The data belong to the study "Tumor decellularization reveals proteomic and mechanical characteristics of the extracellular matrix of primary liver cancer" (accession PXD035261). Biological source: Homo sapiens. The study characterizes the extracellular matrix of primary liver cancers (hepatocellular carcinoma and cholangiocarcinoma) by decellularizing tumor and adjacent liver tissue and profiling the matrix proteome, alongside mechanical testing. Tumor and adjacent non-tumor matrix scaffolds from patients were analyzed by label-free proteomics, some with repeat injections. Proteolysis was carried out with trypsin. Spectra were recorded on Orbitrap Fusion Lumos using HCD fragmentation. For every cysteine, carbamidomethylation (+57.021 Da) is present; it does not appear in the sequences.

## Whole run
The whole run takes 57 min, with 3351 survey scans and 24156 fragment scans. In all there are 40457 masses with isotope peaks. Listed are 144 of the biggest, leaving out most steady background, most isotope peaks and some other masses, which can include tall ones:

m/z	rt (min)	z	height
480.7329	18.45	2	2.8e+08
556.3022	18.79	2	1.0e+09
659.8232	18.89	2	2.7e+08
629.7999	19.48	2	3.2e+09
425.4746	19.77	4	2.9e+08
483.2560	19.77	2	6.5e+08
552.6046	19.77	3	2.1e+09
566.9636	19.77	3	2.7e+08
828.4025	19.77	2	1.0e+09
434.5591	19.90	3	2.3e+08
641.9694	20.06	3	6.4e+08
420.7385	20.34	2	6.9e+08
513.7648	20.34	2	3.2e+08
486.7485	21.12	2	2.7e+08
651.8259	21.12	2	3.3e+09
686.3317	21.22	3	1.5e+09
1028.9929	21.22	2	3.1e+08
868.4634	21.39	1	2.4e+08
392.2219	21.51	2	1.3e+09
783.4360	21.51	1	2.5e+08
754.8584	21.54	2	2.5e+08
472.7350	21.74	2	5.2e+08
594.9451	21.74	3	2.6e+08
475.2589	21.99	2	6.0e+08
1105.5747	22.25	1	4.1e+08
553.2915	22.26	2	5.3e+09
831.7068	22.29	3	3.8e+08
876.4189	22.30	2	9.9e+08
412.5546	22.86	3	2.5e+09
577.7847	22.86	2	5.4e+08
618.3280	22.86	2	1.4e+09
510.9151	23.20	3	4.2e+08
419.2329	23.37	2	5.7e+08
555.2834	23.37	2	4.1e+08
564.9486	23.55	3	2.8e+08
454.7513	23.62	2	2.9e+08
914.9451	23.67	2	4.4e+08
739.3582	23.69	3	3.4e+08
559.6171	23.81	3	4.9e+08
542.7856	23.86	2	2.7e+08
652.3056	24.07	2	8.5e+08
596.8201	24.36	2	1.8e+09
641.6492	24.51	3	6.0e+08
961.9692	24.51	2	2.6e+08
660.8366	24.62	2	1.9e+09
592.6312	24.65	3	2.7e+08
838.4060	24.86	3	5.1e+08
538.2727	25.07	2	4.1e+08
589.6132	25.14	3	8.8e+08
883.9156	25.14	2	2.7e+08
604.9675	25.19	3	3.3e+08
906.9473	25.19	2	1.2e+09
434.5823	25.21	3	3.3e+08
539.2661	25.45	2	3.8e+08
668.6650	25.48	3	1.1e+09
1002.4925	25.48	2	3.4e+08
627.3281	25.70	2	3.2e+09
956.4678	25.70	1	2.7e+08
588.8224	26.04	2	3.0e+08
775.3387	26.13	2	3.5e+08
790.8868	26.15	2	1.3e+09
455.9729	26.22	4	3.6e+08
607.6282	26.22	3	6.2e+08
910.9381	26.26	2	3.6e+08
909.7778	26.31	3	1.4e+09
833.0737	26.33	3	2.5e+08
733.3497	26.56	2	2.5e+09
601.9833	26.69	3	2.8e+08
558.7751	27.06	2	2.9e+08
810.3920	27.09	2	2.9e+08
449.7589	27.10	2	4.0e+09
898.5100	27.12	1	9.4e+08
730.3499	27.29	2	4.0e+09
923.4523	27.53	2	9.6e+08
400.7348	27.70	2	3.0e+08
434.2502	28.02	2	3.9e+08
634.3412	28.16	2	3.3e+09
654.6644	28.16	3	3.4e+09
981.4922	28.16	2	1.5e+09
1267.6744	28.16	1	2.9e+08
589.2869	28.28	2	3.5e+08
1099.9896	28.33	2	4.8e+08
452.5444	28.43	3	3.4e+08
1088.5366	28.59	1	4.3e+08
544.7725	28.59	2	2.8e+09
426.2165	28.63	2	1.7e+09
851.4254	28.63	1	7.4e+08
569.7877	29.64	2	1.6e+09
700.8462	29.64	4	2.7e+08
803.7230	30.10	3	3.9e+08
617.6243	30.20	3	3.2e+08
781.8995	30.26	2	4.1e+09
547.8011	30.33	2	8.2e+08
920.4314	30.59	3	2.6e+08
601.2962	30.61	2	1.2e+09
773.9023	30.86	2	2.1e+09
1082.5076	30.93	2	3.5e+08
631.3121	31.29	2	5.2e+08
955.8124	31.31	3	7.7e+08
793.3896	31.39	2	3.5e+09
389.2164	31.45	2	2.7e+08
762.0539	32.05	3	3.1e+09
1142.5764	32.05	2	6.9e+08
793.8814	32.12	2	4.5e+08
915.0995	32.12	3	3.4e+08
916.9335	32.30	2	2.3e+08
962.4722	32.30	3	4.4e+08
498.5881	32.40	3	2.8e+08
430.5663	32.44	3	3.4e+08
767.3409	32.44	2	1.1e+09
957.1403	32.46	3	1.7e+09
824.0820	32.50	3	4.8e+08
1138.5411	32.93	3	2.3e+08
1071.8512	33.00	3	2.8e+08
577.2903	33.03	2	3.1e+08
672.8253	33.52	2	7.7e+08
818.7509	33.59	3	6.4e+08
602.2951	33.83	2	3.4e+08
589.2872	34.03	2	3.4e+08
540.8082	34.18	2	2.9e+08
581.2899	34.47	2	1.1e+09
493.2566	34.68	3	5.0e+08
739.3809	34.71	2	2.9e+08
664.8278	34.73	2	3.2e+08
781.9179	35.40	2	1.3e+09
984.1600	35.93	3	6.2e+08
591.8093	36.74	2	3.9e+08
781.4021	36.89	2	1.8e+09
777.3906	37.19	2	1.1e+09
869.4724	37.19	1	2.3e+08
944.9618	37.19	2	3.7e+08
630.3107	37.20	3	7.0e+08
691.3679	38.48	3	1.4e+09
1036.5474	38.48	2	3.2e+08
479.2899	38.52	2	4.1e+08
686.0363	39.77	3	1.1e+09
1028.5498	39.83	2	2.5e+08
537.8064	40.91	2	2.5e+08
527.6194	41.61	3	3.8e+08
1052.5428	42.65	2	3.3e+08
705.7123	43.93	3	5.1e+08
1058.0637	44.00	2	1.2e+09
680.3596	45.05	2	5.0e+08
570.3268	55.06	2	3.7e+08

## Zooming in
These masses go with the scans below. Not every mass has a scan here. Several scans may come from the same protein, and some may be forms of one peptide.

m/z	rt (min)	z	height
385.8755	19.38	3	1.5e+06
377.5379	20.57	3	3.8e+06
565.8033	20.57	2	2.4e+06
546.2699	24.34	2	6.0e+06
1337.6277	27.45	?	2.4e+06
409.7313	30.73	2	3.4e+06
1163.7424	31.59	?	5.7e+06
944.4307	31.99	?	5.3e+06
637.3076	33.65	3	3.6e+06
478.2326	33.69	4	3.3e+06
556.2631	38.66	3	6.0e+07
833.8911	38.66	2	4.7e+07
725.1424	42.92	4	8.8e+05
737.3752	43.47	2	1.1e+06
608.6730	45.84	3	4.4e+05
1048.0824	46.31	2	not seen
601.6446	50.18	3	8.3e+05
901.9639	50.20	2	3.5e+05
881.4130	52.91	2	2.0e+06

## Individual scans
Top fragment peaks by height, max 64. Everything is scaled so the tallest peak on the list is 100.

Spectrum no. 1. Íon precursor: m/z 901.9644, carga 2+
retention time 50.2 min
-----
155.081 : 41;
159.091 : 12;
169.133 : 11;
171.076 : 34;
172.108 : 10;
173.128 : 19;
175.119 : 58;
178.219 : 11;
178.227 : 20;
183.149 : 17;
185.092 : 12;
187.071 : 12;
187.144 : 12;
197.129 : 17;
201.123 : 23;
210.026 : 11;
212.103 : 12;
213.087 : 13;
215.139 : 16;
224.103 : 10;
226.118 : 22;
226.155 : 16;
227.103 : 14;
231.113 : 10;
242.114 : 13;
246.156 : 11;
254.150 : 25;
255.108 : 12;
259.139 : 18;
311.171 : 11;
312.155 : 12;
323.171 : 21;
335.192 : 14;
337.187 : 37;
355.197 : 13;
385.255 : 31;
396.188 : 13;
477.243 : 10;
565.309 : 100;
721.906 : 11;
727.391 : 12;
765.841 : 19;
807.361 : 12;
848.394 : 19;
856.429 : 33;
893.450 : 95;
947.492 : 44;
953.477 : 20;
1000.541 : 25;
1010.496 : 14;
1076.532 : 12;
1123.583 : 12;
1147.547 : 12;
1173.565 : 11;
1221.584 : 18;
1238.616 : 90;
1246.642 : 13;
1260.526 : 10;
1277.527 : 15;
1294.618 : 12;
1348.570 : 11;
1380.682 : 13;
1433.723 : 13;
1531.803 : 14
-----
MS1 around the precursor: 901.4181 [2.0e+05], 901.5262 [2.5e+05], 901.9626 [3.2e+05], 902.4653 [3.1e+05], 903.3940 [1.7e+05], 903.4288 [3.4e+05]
Peptide: RDVWGIEGPIDAAFTR
Confidence: high, 99%
Source protein: Vitronectin (VTN, P04004)
Fragment matches: 175.119 [y1], 565.309 [y5], 947.492 [y9], 1076.532 [y10], 1246.642 [y12], 1531.803 [y14], 727.391 [b6], 856.429 [b7], 1010.496 [b9], 1123.583 [b10], 1238.616 [b11], 1380.682 [b13], 259.139 [y2-17], 477.243 [y4-17], 255.108 [b2-17], 1221.584 [b11-17], 893.450 [precursor-17(2+)], 155.081 [internal GP], 187.071 [internal EG], 159.091 [immonium W]

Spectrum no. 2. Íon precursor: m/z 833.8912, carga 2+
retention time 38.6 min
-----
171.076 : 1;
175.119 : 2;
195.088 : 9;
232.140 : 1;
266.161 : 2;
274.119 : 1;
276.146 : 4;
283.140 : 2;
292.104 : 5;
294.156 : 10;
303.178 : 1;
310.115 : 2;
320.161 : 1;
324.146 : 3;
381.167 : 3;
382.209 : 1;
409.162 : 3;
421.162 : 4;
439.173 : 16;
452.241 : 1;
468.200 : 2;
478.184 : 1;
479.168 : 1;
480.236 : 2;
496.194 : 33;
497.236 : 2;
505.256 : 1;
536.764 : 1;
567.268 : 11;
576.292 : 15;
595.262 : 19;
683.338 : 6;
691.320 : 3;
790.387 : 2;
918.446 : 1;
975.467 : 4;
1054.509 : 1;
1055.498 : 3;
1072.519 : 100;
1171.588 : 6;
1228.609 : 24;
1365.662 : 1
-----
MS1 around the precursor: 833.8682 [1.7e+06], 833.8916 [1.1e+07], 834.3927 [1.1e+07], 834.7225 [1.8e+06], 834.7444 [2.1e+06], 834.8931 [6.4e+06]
Peptide: DWHGVPGQVDAAMAGR
Confidence: high, 99%
Source protein: Vitronectin (VTN, P04004)
Fragment matches: 175.119 [y1], 232.140 [y2], 303.178 [y3], 505.256 [y5], 576.292 [y6], 691.320 [y7], 790.387 [y8], 918.446 [y9], 975.467 [y10], 1072.519 [y11], 536.764 [y11(2+)], 1171.588 [y12], 1228.609 [y13], 1365.662 [y14], 683.338 [y14(2+)], 439.173 [b3], 496.194 [b4], 595.262 [b5], 1054.509 [y11-18], 1055.498 [y11-17], 421.162 [b3-18], 478.184 [b4-18], 274.119 [a2], 468.200 [a4], 567.268 [a5], 195.088 [internal HG], 283.140 [internal PGQ], 294.156 [internal HGV], 324.146 [internal WH], 381.167 [internal WHG], 382.209 [internal VPGQ], 480.236 [internal WHGV], 497.236 [internal PGQVD]

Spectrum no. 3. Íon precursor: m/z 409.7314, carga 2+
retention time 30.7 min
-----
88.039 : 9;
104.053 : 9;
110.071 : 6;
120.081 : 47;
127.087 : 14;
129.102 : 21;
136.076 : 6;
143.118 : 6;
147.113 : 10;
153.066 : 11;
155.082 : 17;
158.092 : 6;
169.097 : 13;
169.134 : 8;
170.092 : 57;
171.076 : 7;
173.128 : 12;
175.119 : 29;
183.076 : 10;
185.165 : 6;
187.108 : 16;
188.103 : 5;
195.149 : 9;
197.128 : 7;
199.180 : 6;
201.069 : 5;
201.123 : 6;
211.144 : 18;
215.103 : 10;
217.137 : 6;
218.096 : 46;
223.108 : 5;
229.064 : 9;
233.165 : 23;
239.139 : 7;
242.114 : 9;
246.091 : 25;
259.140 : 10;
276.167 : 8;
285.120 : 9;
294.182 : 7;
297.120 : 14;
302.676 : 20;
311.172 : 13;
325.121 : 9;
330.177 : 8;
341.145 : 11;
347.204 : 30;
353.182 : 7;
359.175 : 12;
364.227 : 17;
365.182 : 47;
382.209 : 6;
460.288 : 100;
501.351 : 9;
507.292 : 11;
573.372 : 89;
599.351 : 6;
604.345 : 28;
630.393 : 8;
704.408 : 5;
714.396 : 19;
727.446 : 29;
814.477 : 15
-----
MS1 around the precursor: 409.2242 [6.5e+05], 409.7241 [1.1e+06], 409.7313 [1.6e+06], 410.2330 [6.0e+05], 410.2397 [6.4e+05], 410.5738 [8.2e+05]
Peptide: NMILATR
Confidence: high, 99%
Source protein: Annexin A7 (ANXA7, P20073)
Fragment matches: 175.119 [y1], 276.167 [y2], 347.204 [y3], 460.288 [y4], 573.372 [y5], 704.408 [y6], 246.091 [b2], 359.175 [b3], 158.092 [y1-17], 259.140 [y2-17], 330.177 [y3-17], 229.064 [b2-17], 218.096 [a2], 104.053 [immonium M]

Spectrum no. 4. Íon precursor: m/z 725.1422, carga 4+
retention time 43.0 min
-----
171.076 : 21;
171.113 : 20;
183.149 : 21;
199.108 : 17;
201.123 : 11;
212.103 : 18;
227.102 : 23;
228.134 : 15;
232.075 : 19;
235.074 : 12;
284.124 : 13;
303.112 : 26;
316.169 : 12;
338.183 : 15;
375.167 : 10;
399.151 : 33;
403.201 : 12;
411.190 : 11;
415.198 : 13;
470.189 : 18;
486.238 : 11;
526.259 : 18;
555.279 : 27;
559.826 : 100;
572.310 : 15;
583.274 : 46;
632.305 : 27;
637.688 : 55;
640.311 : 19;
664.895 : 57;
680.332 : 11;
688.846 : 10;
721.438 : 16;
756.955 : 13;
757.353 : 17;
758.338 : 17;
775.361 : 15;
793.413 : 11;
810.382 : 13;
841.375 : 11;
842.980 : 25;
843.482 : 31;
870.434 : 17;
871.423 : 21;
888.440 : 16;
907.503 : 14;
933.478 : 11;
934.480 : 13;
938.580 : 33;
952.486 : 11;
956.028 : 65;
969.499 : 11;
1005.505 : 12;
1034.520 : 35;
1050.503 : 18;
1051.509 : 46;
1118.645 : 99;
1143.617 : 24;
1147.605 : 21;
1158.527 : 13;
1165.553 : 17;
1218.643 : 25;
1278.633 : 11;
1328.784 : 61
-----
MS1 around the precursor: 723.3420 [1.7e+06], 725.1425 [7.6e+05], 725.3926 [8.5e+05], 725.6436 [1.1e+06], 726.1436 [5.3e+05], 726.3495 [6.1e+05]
Peptide: NSTLNTSGLVPEGDALPIPGAHRPGVVTK
Confidence: fairly high, 90%
Source protein: Cytosolic 10-formyltetrahydrofolate dehydrogenase (ALDH1L1, O75891)
Fragment matches: 1118.645 [y11], 559.826 [y11(2+)], 1328.784 [y13], 664.895 [y13(2+)], 721.438 [y14(2+)], 756.955 [y15(2+)], 842.980 [y17(2+)], 907.503 [y18(2+)], 956.028 [y19(2+)], 637.688 [y19(3+)], 775.361 [b8], 888.440 [b9], 757.353 [b8-18], 758.338 [b8-17], 870.434 [b9-18], 871.423 [b9-17], 969.499 [b10-18], 171.113 [internal GL], 199.108 [internal PE-28], 201.123 [internal VT], 227.102 [internal PE], 228.134 [internal LN], 284.124 [internal PEG], 399.151 [internal PEGD], 470.189 [internal PEGDA], 583.274 [internal PEGDAL], 843.482 [y17(2+) M+1]

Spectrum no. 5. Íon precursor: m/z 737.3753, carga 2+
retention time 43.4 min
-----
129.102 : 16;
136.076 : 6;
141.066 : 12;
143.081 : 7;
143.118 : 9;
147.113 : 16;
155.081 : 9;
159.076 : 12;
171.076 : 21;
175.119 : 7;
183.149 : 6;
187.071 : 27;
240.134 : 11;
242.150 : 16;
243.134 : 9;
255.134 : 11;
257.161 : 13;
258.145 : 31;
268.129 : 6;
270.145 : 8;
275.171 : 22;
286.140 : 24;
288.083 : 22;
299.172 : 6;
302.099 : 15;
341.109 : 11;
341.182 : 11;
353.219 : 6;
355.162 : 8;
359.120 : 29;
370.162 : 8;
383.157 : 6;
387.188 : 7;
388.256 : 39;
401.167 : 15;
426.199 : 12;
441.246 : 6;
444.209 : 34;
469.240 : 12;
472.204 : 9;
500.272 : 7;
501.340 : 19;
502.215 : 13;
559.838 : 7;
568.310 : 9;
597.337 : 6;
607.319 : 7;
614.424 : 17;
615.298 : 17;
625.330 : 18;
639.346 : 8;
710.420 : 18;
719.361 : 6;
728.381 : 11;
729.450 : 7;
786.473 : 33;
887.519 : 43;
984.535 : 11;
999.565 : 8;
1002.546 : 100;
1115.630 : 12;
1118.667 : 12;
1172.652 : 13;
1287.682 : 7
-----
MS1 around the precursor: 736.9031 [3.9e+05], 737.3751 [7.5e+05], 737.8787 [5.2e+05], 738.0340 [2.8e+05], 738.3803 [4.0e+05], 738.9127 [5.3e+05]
Peptide: ADDGLDTGDLLLQK
Confidence: high, 99%
Source protein: Cytosolic 10-formyltetrahydrofolate dehydrogenase (ALDH1L1, O75891)
Fragment matches: 147.113 [y1], 275.171 [y2], 388.256 [y3], 501.340 [y4], 614.424 [y5], 729.450 [y6], 786.473 [y7], 887.519 [y8], 1002.546 [y9], 1115.630 [y10], 1172.652 [y11], 1287.682 [y12], 187.071 [b2], 302.099 [b3], 359.120 [b4], 472.204 [b5], 129.102 [y1-18], 257.161 [y2-18], 258.145 [y2-17], 984.535 [y9-18], 341.109 [b4-18], 159.076 [a2], 444.209 [a5], 242.150 [internal LQ], 286.140 [internal DGL], 288.083 [internal DDG], 387.188 [internal GLDT], 401.167 [internal DDGL]

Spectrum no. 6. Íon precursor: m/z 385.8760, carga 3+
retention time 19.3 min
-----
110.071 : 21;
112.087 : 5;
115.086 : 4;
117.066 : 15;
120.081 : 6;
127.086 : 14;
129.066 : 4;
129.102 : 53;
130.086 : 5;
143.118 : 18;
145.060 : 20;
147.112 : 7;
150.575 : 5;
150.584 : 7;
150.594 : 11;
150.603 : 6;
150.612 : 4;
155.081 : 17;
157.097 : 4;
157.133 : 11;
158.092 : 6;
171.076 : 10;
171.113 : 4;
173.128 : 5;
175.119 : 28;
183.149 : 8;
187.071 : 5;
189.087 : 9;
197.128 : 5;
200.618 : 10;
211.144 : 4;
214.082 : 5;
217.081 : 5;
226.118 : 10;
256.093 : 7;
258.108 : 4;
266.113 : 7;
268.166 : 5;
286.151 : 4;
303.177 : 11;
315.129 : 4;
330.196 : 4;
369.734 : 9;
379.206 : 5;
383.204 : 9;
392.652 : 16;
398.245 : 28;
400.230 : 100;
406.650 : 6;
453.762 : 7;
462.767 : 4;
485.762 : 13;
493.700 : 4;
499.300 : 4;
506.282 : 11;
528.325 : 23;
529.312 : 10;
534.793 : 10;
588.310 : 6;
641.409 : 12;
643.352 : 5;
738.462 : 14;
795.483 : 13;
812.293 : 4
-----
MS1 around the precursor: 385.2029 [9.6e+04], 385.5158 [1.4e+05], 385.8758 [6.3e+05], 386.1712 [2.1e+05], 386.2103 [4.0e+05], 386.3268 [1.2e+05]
Peptide: SGSEGPLKPGAR
Confidence: high, 99%
Source protein: Collagen alpha-1(XVIII) chain (COL18A1, P39060)
Fragment matches: 175.119 [y1], 303.177 [y3], 400.230 [y4], 200.618 [y4(2+)], 528.325 [y5], 641.409 [y6], 738.462 [y7], 369.734 [y7(2+)], 795.483 [y8], 398.245 [y8(2+)], 462.767 [y9(2+)], 506.282 [y10(2+)], 534.793 [y11(2+)], 145.060 [b2], 158.092 [y1-17], 286.151 [y3-17], 383.204 [y4-17], 453.762 [y9-18(2+)], 214.082 [b3-18], 117.066 [a2], 127.086 [internal GP-28], 129.066 [internal GA], 155.081 [internal GP], 183.149 [internal PL-28], 187.071 [internal EG], 189.087 [internal SE-28], 211.144 [internal PL], 217.081 [internal SE], 226.118 [internal PGA], 268.166 [internal GPL], 112.087 [immonium R-17]

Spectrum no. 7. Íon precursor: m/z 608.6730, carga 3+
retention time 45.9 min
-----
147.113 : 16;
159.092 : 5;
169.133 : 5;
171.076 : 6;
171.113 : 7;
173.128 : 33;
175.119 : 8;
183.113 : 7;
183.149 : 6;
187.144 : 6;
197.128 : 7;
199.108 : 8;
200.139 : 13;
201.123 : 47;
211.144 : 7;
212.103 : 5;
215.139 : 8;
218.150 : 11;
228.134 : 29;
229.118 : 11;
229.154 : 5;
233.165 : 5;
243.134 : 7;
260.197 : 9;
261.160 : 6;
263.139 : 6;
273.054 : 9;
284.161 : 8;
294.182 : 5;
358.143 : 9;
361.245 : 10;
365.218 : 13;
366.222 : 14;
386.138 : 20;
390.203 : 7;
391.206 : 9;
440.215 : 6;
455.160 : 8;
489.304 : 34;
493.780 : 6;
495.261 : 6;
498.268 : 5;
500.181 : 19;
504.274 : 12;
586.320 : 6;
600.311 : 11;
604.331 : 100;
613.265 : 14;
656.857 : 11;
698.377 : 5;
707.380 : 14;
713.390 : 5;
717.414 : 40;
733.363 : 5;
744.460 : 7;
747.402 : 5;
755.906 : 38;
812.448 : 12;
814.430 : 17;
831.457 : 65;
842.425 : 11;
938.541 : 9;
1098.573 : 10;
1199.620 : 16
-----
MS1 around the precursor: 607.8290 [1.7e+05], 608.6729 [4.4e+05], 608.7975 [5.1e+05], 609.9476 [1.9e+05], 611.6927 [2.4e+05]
Peptide: TVLPTITCGHTIEILR
Confidence: high, 99%
Source protein: Cystathionine beta-synthase (CBS, P35520)
Fragment matches: 175.119 [y1], 744.460 [y6], 938.541 [y8], 1098.573 [y9], 1199.620 [y10], 600.311 [y10(2+)], 656.857 [y11(2+)], 707.380 [y12(2+)], 755.906 [y13(2+)], 504.274 [y13(3+)], 812.448 [y14(2+)], 201.123 [b2], 698.377 [y12-18(2+)], 183.113 [b2-18], 173.128 [a2]

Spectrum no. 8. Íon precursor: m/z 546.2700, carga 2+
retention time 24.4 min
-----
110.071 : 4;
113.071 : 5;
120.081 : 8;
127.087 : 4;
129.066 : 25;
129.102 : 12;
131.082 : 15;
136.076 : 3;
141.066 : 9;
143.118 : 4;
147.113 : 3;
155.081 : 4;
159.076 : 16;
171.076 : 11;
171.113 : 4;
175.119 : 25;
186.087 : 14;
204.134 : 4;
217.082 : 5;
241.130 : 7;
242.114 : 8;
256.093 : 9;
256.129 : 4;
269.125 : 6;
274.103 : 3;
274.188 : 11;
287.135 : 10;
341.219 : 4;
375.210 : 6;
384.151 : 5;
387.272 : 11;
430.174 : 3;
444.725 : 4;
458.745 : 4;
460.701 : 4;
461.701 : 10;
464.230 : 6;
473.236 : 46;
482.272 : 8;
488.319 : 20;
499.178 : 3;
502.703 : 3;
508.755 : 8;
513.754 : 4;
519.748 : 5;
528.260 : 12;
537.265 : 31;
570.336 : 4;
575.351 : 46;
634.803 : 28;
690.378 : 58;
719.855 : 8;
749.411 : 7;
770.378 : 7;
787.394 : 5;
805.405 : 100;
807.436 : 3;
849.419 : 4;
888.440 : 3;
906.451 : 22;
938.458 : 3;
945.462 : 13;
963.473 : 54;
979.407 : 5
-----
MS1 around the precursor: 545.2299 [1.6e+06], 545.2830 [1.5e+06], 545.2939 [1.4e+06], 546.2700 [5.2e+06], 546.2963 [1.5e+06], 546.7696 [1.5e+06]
Peptide: GAGTDDSTLVR
Confidence: high, 99%
Source protein: Annexin A7 (ANXA7, P20073)
Fragment matches: 175.119 [y1], 274.188 [y2], 387.272 [y3], 488.319 [y4], 575.351 [y5], 690.378 [y6], 805.405 [y7], 906.451 [y8], 963.473 [y9], 129.066 [b2], 186.087 [b3], 287.135 [b4], 787.394 [y7-18], 888.440 [y8-18], 444.725 [y8-18(2+)], 945.462 [y9-18], 473.236 [y9-18(2+)], 508.755 [y10-18(2+)], 269.125 [b4-18], 384.151 [b5-18], 499.178 [b6-18], 537.265 [precursor-18(2+)], 131.082 [internal GT-28], 141.066 [internal GT-18], 159.076 [internal GT], 217.082 [internal TD], 256.093 [internal GTD-18], 274.103 [internal GTD]

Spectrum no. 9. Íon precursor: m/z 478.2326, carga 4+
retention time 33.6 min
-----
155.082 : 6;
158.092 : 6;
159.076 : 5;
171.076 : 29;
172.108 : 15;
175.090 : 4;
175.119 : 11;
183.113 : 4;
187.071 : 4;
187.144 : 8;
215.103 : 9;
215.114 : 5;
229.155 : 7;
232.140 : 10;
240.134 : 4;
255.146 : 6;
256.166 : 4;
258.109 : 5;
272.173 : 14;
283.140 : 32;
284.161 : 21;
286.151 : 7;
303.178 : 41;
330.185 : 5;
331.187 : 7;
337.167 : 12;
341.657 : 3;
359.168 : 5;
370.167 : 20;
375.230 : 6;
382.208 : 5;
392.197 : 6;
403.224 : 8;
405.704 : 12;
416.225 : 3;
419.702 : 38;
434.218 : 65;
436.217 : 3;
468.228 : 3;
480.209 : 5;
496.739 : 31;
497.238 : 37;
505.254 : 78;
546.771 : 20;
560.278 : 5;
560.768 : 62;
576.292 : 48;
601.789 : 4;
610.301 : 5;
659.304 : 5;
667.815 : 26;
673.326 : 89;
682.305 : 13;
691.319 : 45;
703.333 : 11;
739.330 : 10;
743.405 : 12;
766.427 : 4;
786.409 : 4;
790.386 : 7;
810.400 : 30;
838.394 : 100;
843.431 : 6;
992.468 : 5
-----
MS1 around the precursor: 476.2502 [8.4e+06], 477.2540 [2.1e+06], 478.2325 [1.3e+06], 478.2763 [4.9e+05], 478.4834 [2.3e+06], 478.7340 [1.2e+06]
Against scan 2, this peptide measures about 243.13 Da heavier. Shared peaks include that scan's y1, y2, y3, y5, y6, y7 and y8. Shifted by that mass: scan 2's b3 to 682.305 (b5 here), b4 to 739.330 (b6 here), b5 to 838.394 (b7 here).
Peptide: SRDWHGVPGQVDAAMAGR
Confidence: high, 99%
Source protein: Vitronectin (VTN, P04004)
Fragment matches: 175.119 [y1], 232.140 [y2], 303.178 [y3], 434.218 [y4], 505.254 [y5], 576.292 [y6], 691.319 [y7], 790.386 [y8], 359.168 [b3], 682.305 [b5], 341.657 [b5(2+)], 739.330 [b6], 370.167 [b6(2+)], 838.394 [b7], 419.702 [b7(2+)], 468.228 [b8(2+)], 992.468 [b9], 496.739 [b9(2+)], 560.768 [b10(2+)], 610.301 [b11(2+)], 667.815 [b12(2+)], 703.333 [b13(2+)], 158.092 [y1-17], 215.114 [y2-17], 286.151 [y3-17], 601.789 [b11-17(2+)], 659.304 [b12-17(2+)], 810.400 [a7], 155.082 [internal PG], 159.076 [internal DA-28], 187.071 [internal DA], 215.103 [internal VD], 258.109 [internal DAA], 283.140 [internal PGQ], 382.208 [internal VPGQ], 497.238 [internal PGQVD]

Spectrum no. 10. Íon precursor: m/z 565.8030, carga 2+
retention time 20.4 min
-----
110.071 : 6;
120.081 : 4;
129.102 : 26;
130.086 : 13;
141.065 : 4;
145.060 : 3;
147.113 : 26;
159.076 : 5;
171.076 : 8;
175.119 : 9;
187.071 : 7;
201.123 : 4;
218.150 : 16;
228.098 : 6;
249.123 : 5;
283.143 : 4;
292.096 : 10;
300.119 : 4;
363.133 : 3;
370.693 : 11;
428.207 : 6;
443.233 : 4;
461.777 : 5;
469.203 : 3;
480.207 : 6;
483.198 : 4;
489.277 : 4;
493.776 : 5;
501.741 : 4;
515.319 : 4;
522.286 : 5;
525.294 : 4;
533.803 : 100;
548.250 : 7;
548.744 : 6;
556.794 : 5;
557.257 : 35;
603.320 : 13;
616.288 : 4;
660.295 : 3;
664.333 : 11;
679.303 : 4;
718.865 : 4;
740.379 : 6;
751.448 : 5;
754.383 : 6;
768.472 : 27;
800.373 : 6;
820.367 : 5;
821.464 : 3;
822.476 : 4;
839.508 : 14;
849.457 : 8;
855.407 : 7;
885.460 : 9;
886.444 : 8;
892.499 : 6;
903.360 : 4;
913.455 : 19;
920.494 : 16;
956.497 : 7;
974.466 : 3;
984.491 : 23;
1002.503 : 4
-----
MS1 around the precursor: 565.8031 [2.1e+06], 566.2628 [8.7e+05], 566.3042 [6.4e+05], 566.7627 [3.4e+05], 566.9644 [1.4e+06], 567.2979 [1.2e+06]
Peptide: SGM[Oxidation]APRPSLAK
Confidence: high, 99%
Source protein: Vitronectin (VTN, P04004)
Fragment matches: 147.113 [y1], 218.150 [y2], 515.319 [y5], 768.472 [y7], 839.508 [y8], 493.776 [y9(2+)], 522.286 [y10(2+)], 145.060 [b2], 292.096 [b3], 363.133 [b4], 616.288 [b6], 800.373 [b8], 913.455 [b9], 984.491 [b10], 129.102 [y1-18], 130.086 [y1-17], 201.123 [y2-17], 751.448 [y7-17], 822.476 [y8-17], 461.777 [y9-64(2+)], 228.098 [b3-64], 849.457 [b9-64], 920.494 [b10-64], 885.460 [a9], 956.497 [a10], 533.803 [precursor-64(2+)], 556.794 [precursor-18(2+)]

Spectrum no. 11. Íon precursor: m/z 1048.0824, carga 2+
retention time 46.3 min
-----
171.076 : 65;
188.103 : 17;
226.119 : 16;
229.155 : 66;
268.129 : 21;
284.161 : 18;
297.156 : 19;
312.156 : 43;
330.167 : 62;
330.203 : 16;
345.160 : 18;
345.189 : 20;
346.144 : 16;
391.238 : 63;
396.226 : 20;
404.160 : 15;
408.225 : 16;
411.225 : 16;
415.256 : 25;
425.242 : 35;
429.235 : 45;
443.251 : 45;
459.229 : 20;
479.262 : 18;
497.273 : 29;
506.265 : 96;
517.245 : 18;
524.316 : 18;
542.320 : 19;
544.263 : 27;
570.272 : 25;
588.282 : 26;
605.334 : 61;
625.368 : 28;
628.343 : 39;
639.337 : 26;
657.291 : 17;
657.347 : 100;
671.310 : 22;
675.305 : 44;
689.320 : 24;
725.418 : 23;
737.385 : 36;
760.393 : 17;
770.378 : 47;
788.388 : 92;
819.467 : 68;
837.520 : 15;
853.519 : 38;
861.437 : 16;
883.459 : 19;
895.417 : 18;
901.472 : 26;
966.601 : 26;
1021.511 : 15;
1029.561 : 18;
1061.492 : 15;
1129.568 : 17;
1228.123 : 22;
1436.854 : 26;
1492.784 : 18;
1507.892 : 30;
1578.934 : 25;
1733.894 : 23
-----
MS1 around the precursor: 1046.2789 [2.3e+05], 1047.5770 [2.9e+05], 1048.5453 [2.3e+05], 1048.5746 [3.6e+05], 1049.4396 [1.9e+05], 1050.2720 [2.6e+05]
Peptide: TAACLAAGNTVVIKPAQVTPL
Confidence: fairly high, 90%
Source protein: Cytosolic 10-formyltetrahydrofolate dehydrogenase (ALDH1L1, O75891)
Fragment matches: 229.155 [y2], 330.203 [y3], 725.418 [y7], 853.519 [y8], 966.601 [y9], 1436.854 [y14], 1507.892 [y15], 1578.934 [y16], 404.160 [b4], 517.245 [b5], 588.282 [b6], 1129.568 [b12], 226.119 [b3-18], 570.272 [b6-18]

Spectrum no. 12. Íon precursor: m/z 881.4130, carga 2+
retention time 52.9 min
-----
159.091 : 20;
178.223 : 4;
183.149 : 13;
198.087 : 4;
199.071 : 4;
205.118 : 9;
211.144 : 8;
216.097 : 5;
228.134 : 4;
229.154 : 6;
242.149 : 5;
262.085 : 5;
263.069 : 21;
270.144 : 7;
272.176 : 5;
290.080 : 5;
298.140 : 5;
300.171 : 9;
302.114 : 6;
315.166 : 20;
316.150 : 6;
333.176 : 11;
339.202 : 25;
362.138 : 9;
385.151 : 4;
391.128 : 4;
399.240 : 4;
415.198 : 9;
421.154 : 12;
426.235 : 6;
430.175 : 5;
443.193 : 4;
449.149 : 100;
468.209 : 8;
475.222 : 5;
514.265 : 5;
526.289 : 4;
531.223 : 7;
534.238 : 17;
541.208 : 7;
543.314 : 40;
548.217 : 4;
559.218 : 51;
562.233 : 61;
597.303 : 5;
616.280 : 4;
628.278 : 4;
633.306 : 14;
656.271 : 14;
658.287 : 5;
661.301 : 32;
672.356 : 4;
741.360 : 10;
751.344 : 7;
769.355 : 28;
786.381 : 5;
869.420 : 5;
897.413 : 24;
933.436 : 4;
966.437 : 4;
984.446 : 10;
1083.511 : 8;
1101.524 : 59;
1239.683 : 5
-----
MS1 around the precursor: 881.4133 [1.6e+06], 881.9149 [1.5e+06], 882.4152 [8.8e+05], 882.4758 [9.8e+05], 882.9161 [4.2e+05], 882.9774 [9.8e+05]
Peptide: M[Oxidation]DWLVPATCEPIQSV
Confidence: fairly high, 95%
Source protein: Vitronectin (VTN, P04004)
Fragment matches: 205.118 [y2], 333.176 [y3], 543.314 [y5], 672.356 [y6], 933.436 [y8], 1101.524 [y10], 263.069 [b2], 449.149 [b3], 562.233 [b4], 661.301 [b5], 315.166 [y3-18], 316.150 [y3-17], 526.289 [y5-17], 1083.511 [y10-18], 199.071 [b2-64], 385.151 [b3-64], 597.303 [b5-64], 421.154 [a3], 534.238 [a4], 633.306 [a5], 183.149 [internal PI-28], 198.087 [internal QS-18], 211.144 [internal PI], 216.097 [internal QS], 242.149 [internal IQ], 262.085 [internal TC], 270.144 [internal PAT], 272.176 [internal WL-28], 290.080 [internal CE], 300.171 [internal WL], 302.114 [internal DW], 339.202 [internal PIQ], 391.128 [internal TCE], 399.240 [internal WLV], 415.198 [internal DWL], 426.235 [internal PIQS], 430.175 [internal PATC], 514.265 [internal DWLV], 559.218 [internal PATCE], 656.271 [internal PATCEP], 159.091 [immonium W]

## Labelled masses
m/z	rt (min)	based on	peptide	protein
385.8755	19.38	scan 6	SGSEGPLKPGAR	COL18A1
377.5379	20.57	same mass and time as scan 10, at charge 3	SGM[Oxidation]APRPSLAK	VTN
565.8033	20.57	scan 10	SGM[Oxidation]APRPSLAK	VTN
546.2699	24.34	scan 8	GAGTDDSTLVR	ANXA7
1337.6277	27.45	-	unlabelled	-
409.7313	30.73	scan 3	NMILATR	ANXA7
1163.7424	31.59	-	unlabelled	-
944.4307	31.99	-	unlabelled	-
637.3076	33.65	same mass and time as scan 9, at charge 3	SRDWHGVPGQVDAAMAGR	VTN
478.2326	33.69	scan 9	SRDWHGVPGQVDAAMAGR	VTN
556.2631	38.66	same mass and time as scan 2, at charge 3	DWHGVPGQVDAAMAGR	VTN
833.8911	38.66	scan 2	DWHGVPGQVDAAMAGR	VTN
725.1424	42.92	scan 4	NSTLNTSGLVPEGDALPIPGAHRPGVVTK	ALDH1L1
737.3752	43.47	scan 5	ADDGLDTGDLLLQK	ALDH1L1
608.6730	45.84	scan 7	TVLPTITCGHTIEILR	CBS
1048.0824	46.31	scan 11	TAACLAAGNTVVIKPAQVTPL	ALDH1L1
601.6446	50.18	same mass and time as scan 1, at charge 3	RDVWGIEGPIDAAFTR	VTN
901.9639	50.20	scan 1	RDVWGIEGPIDAAFTR	VTN
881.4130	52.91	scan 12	M[Oxidation]DWLVPATCEPIQSV	VTN

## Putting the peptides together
- Scans 1, 2, 9, 10 and 12: 5 peptides of Vitronectin (VTN, P04004). These scans cover residues 197-212, 336-353, 357-367 and 422-436 of its 478 residues.
- Scans 3 and 8: 2 peptides of Annexin A7 (ANXA7, P20073). These scans cover residues 365-371 and 431-441 of its 488 residues.
- Scans 4, 5 and 11: 3 peptides of Cytosolic 10-formyltetrahydrofolate dehydrogenase (ALDH1L1, O75891). These scans cover residues 137-150, 246-274 and 584-604 of its 902 residues.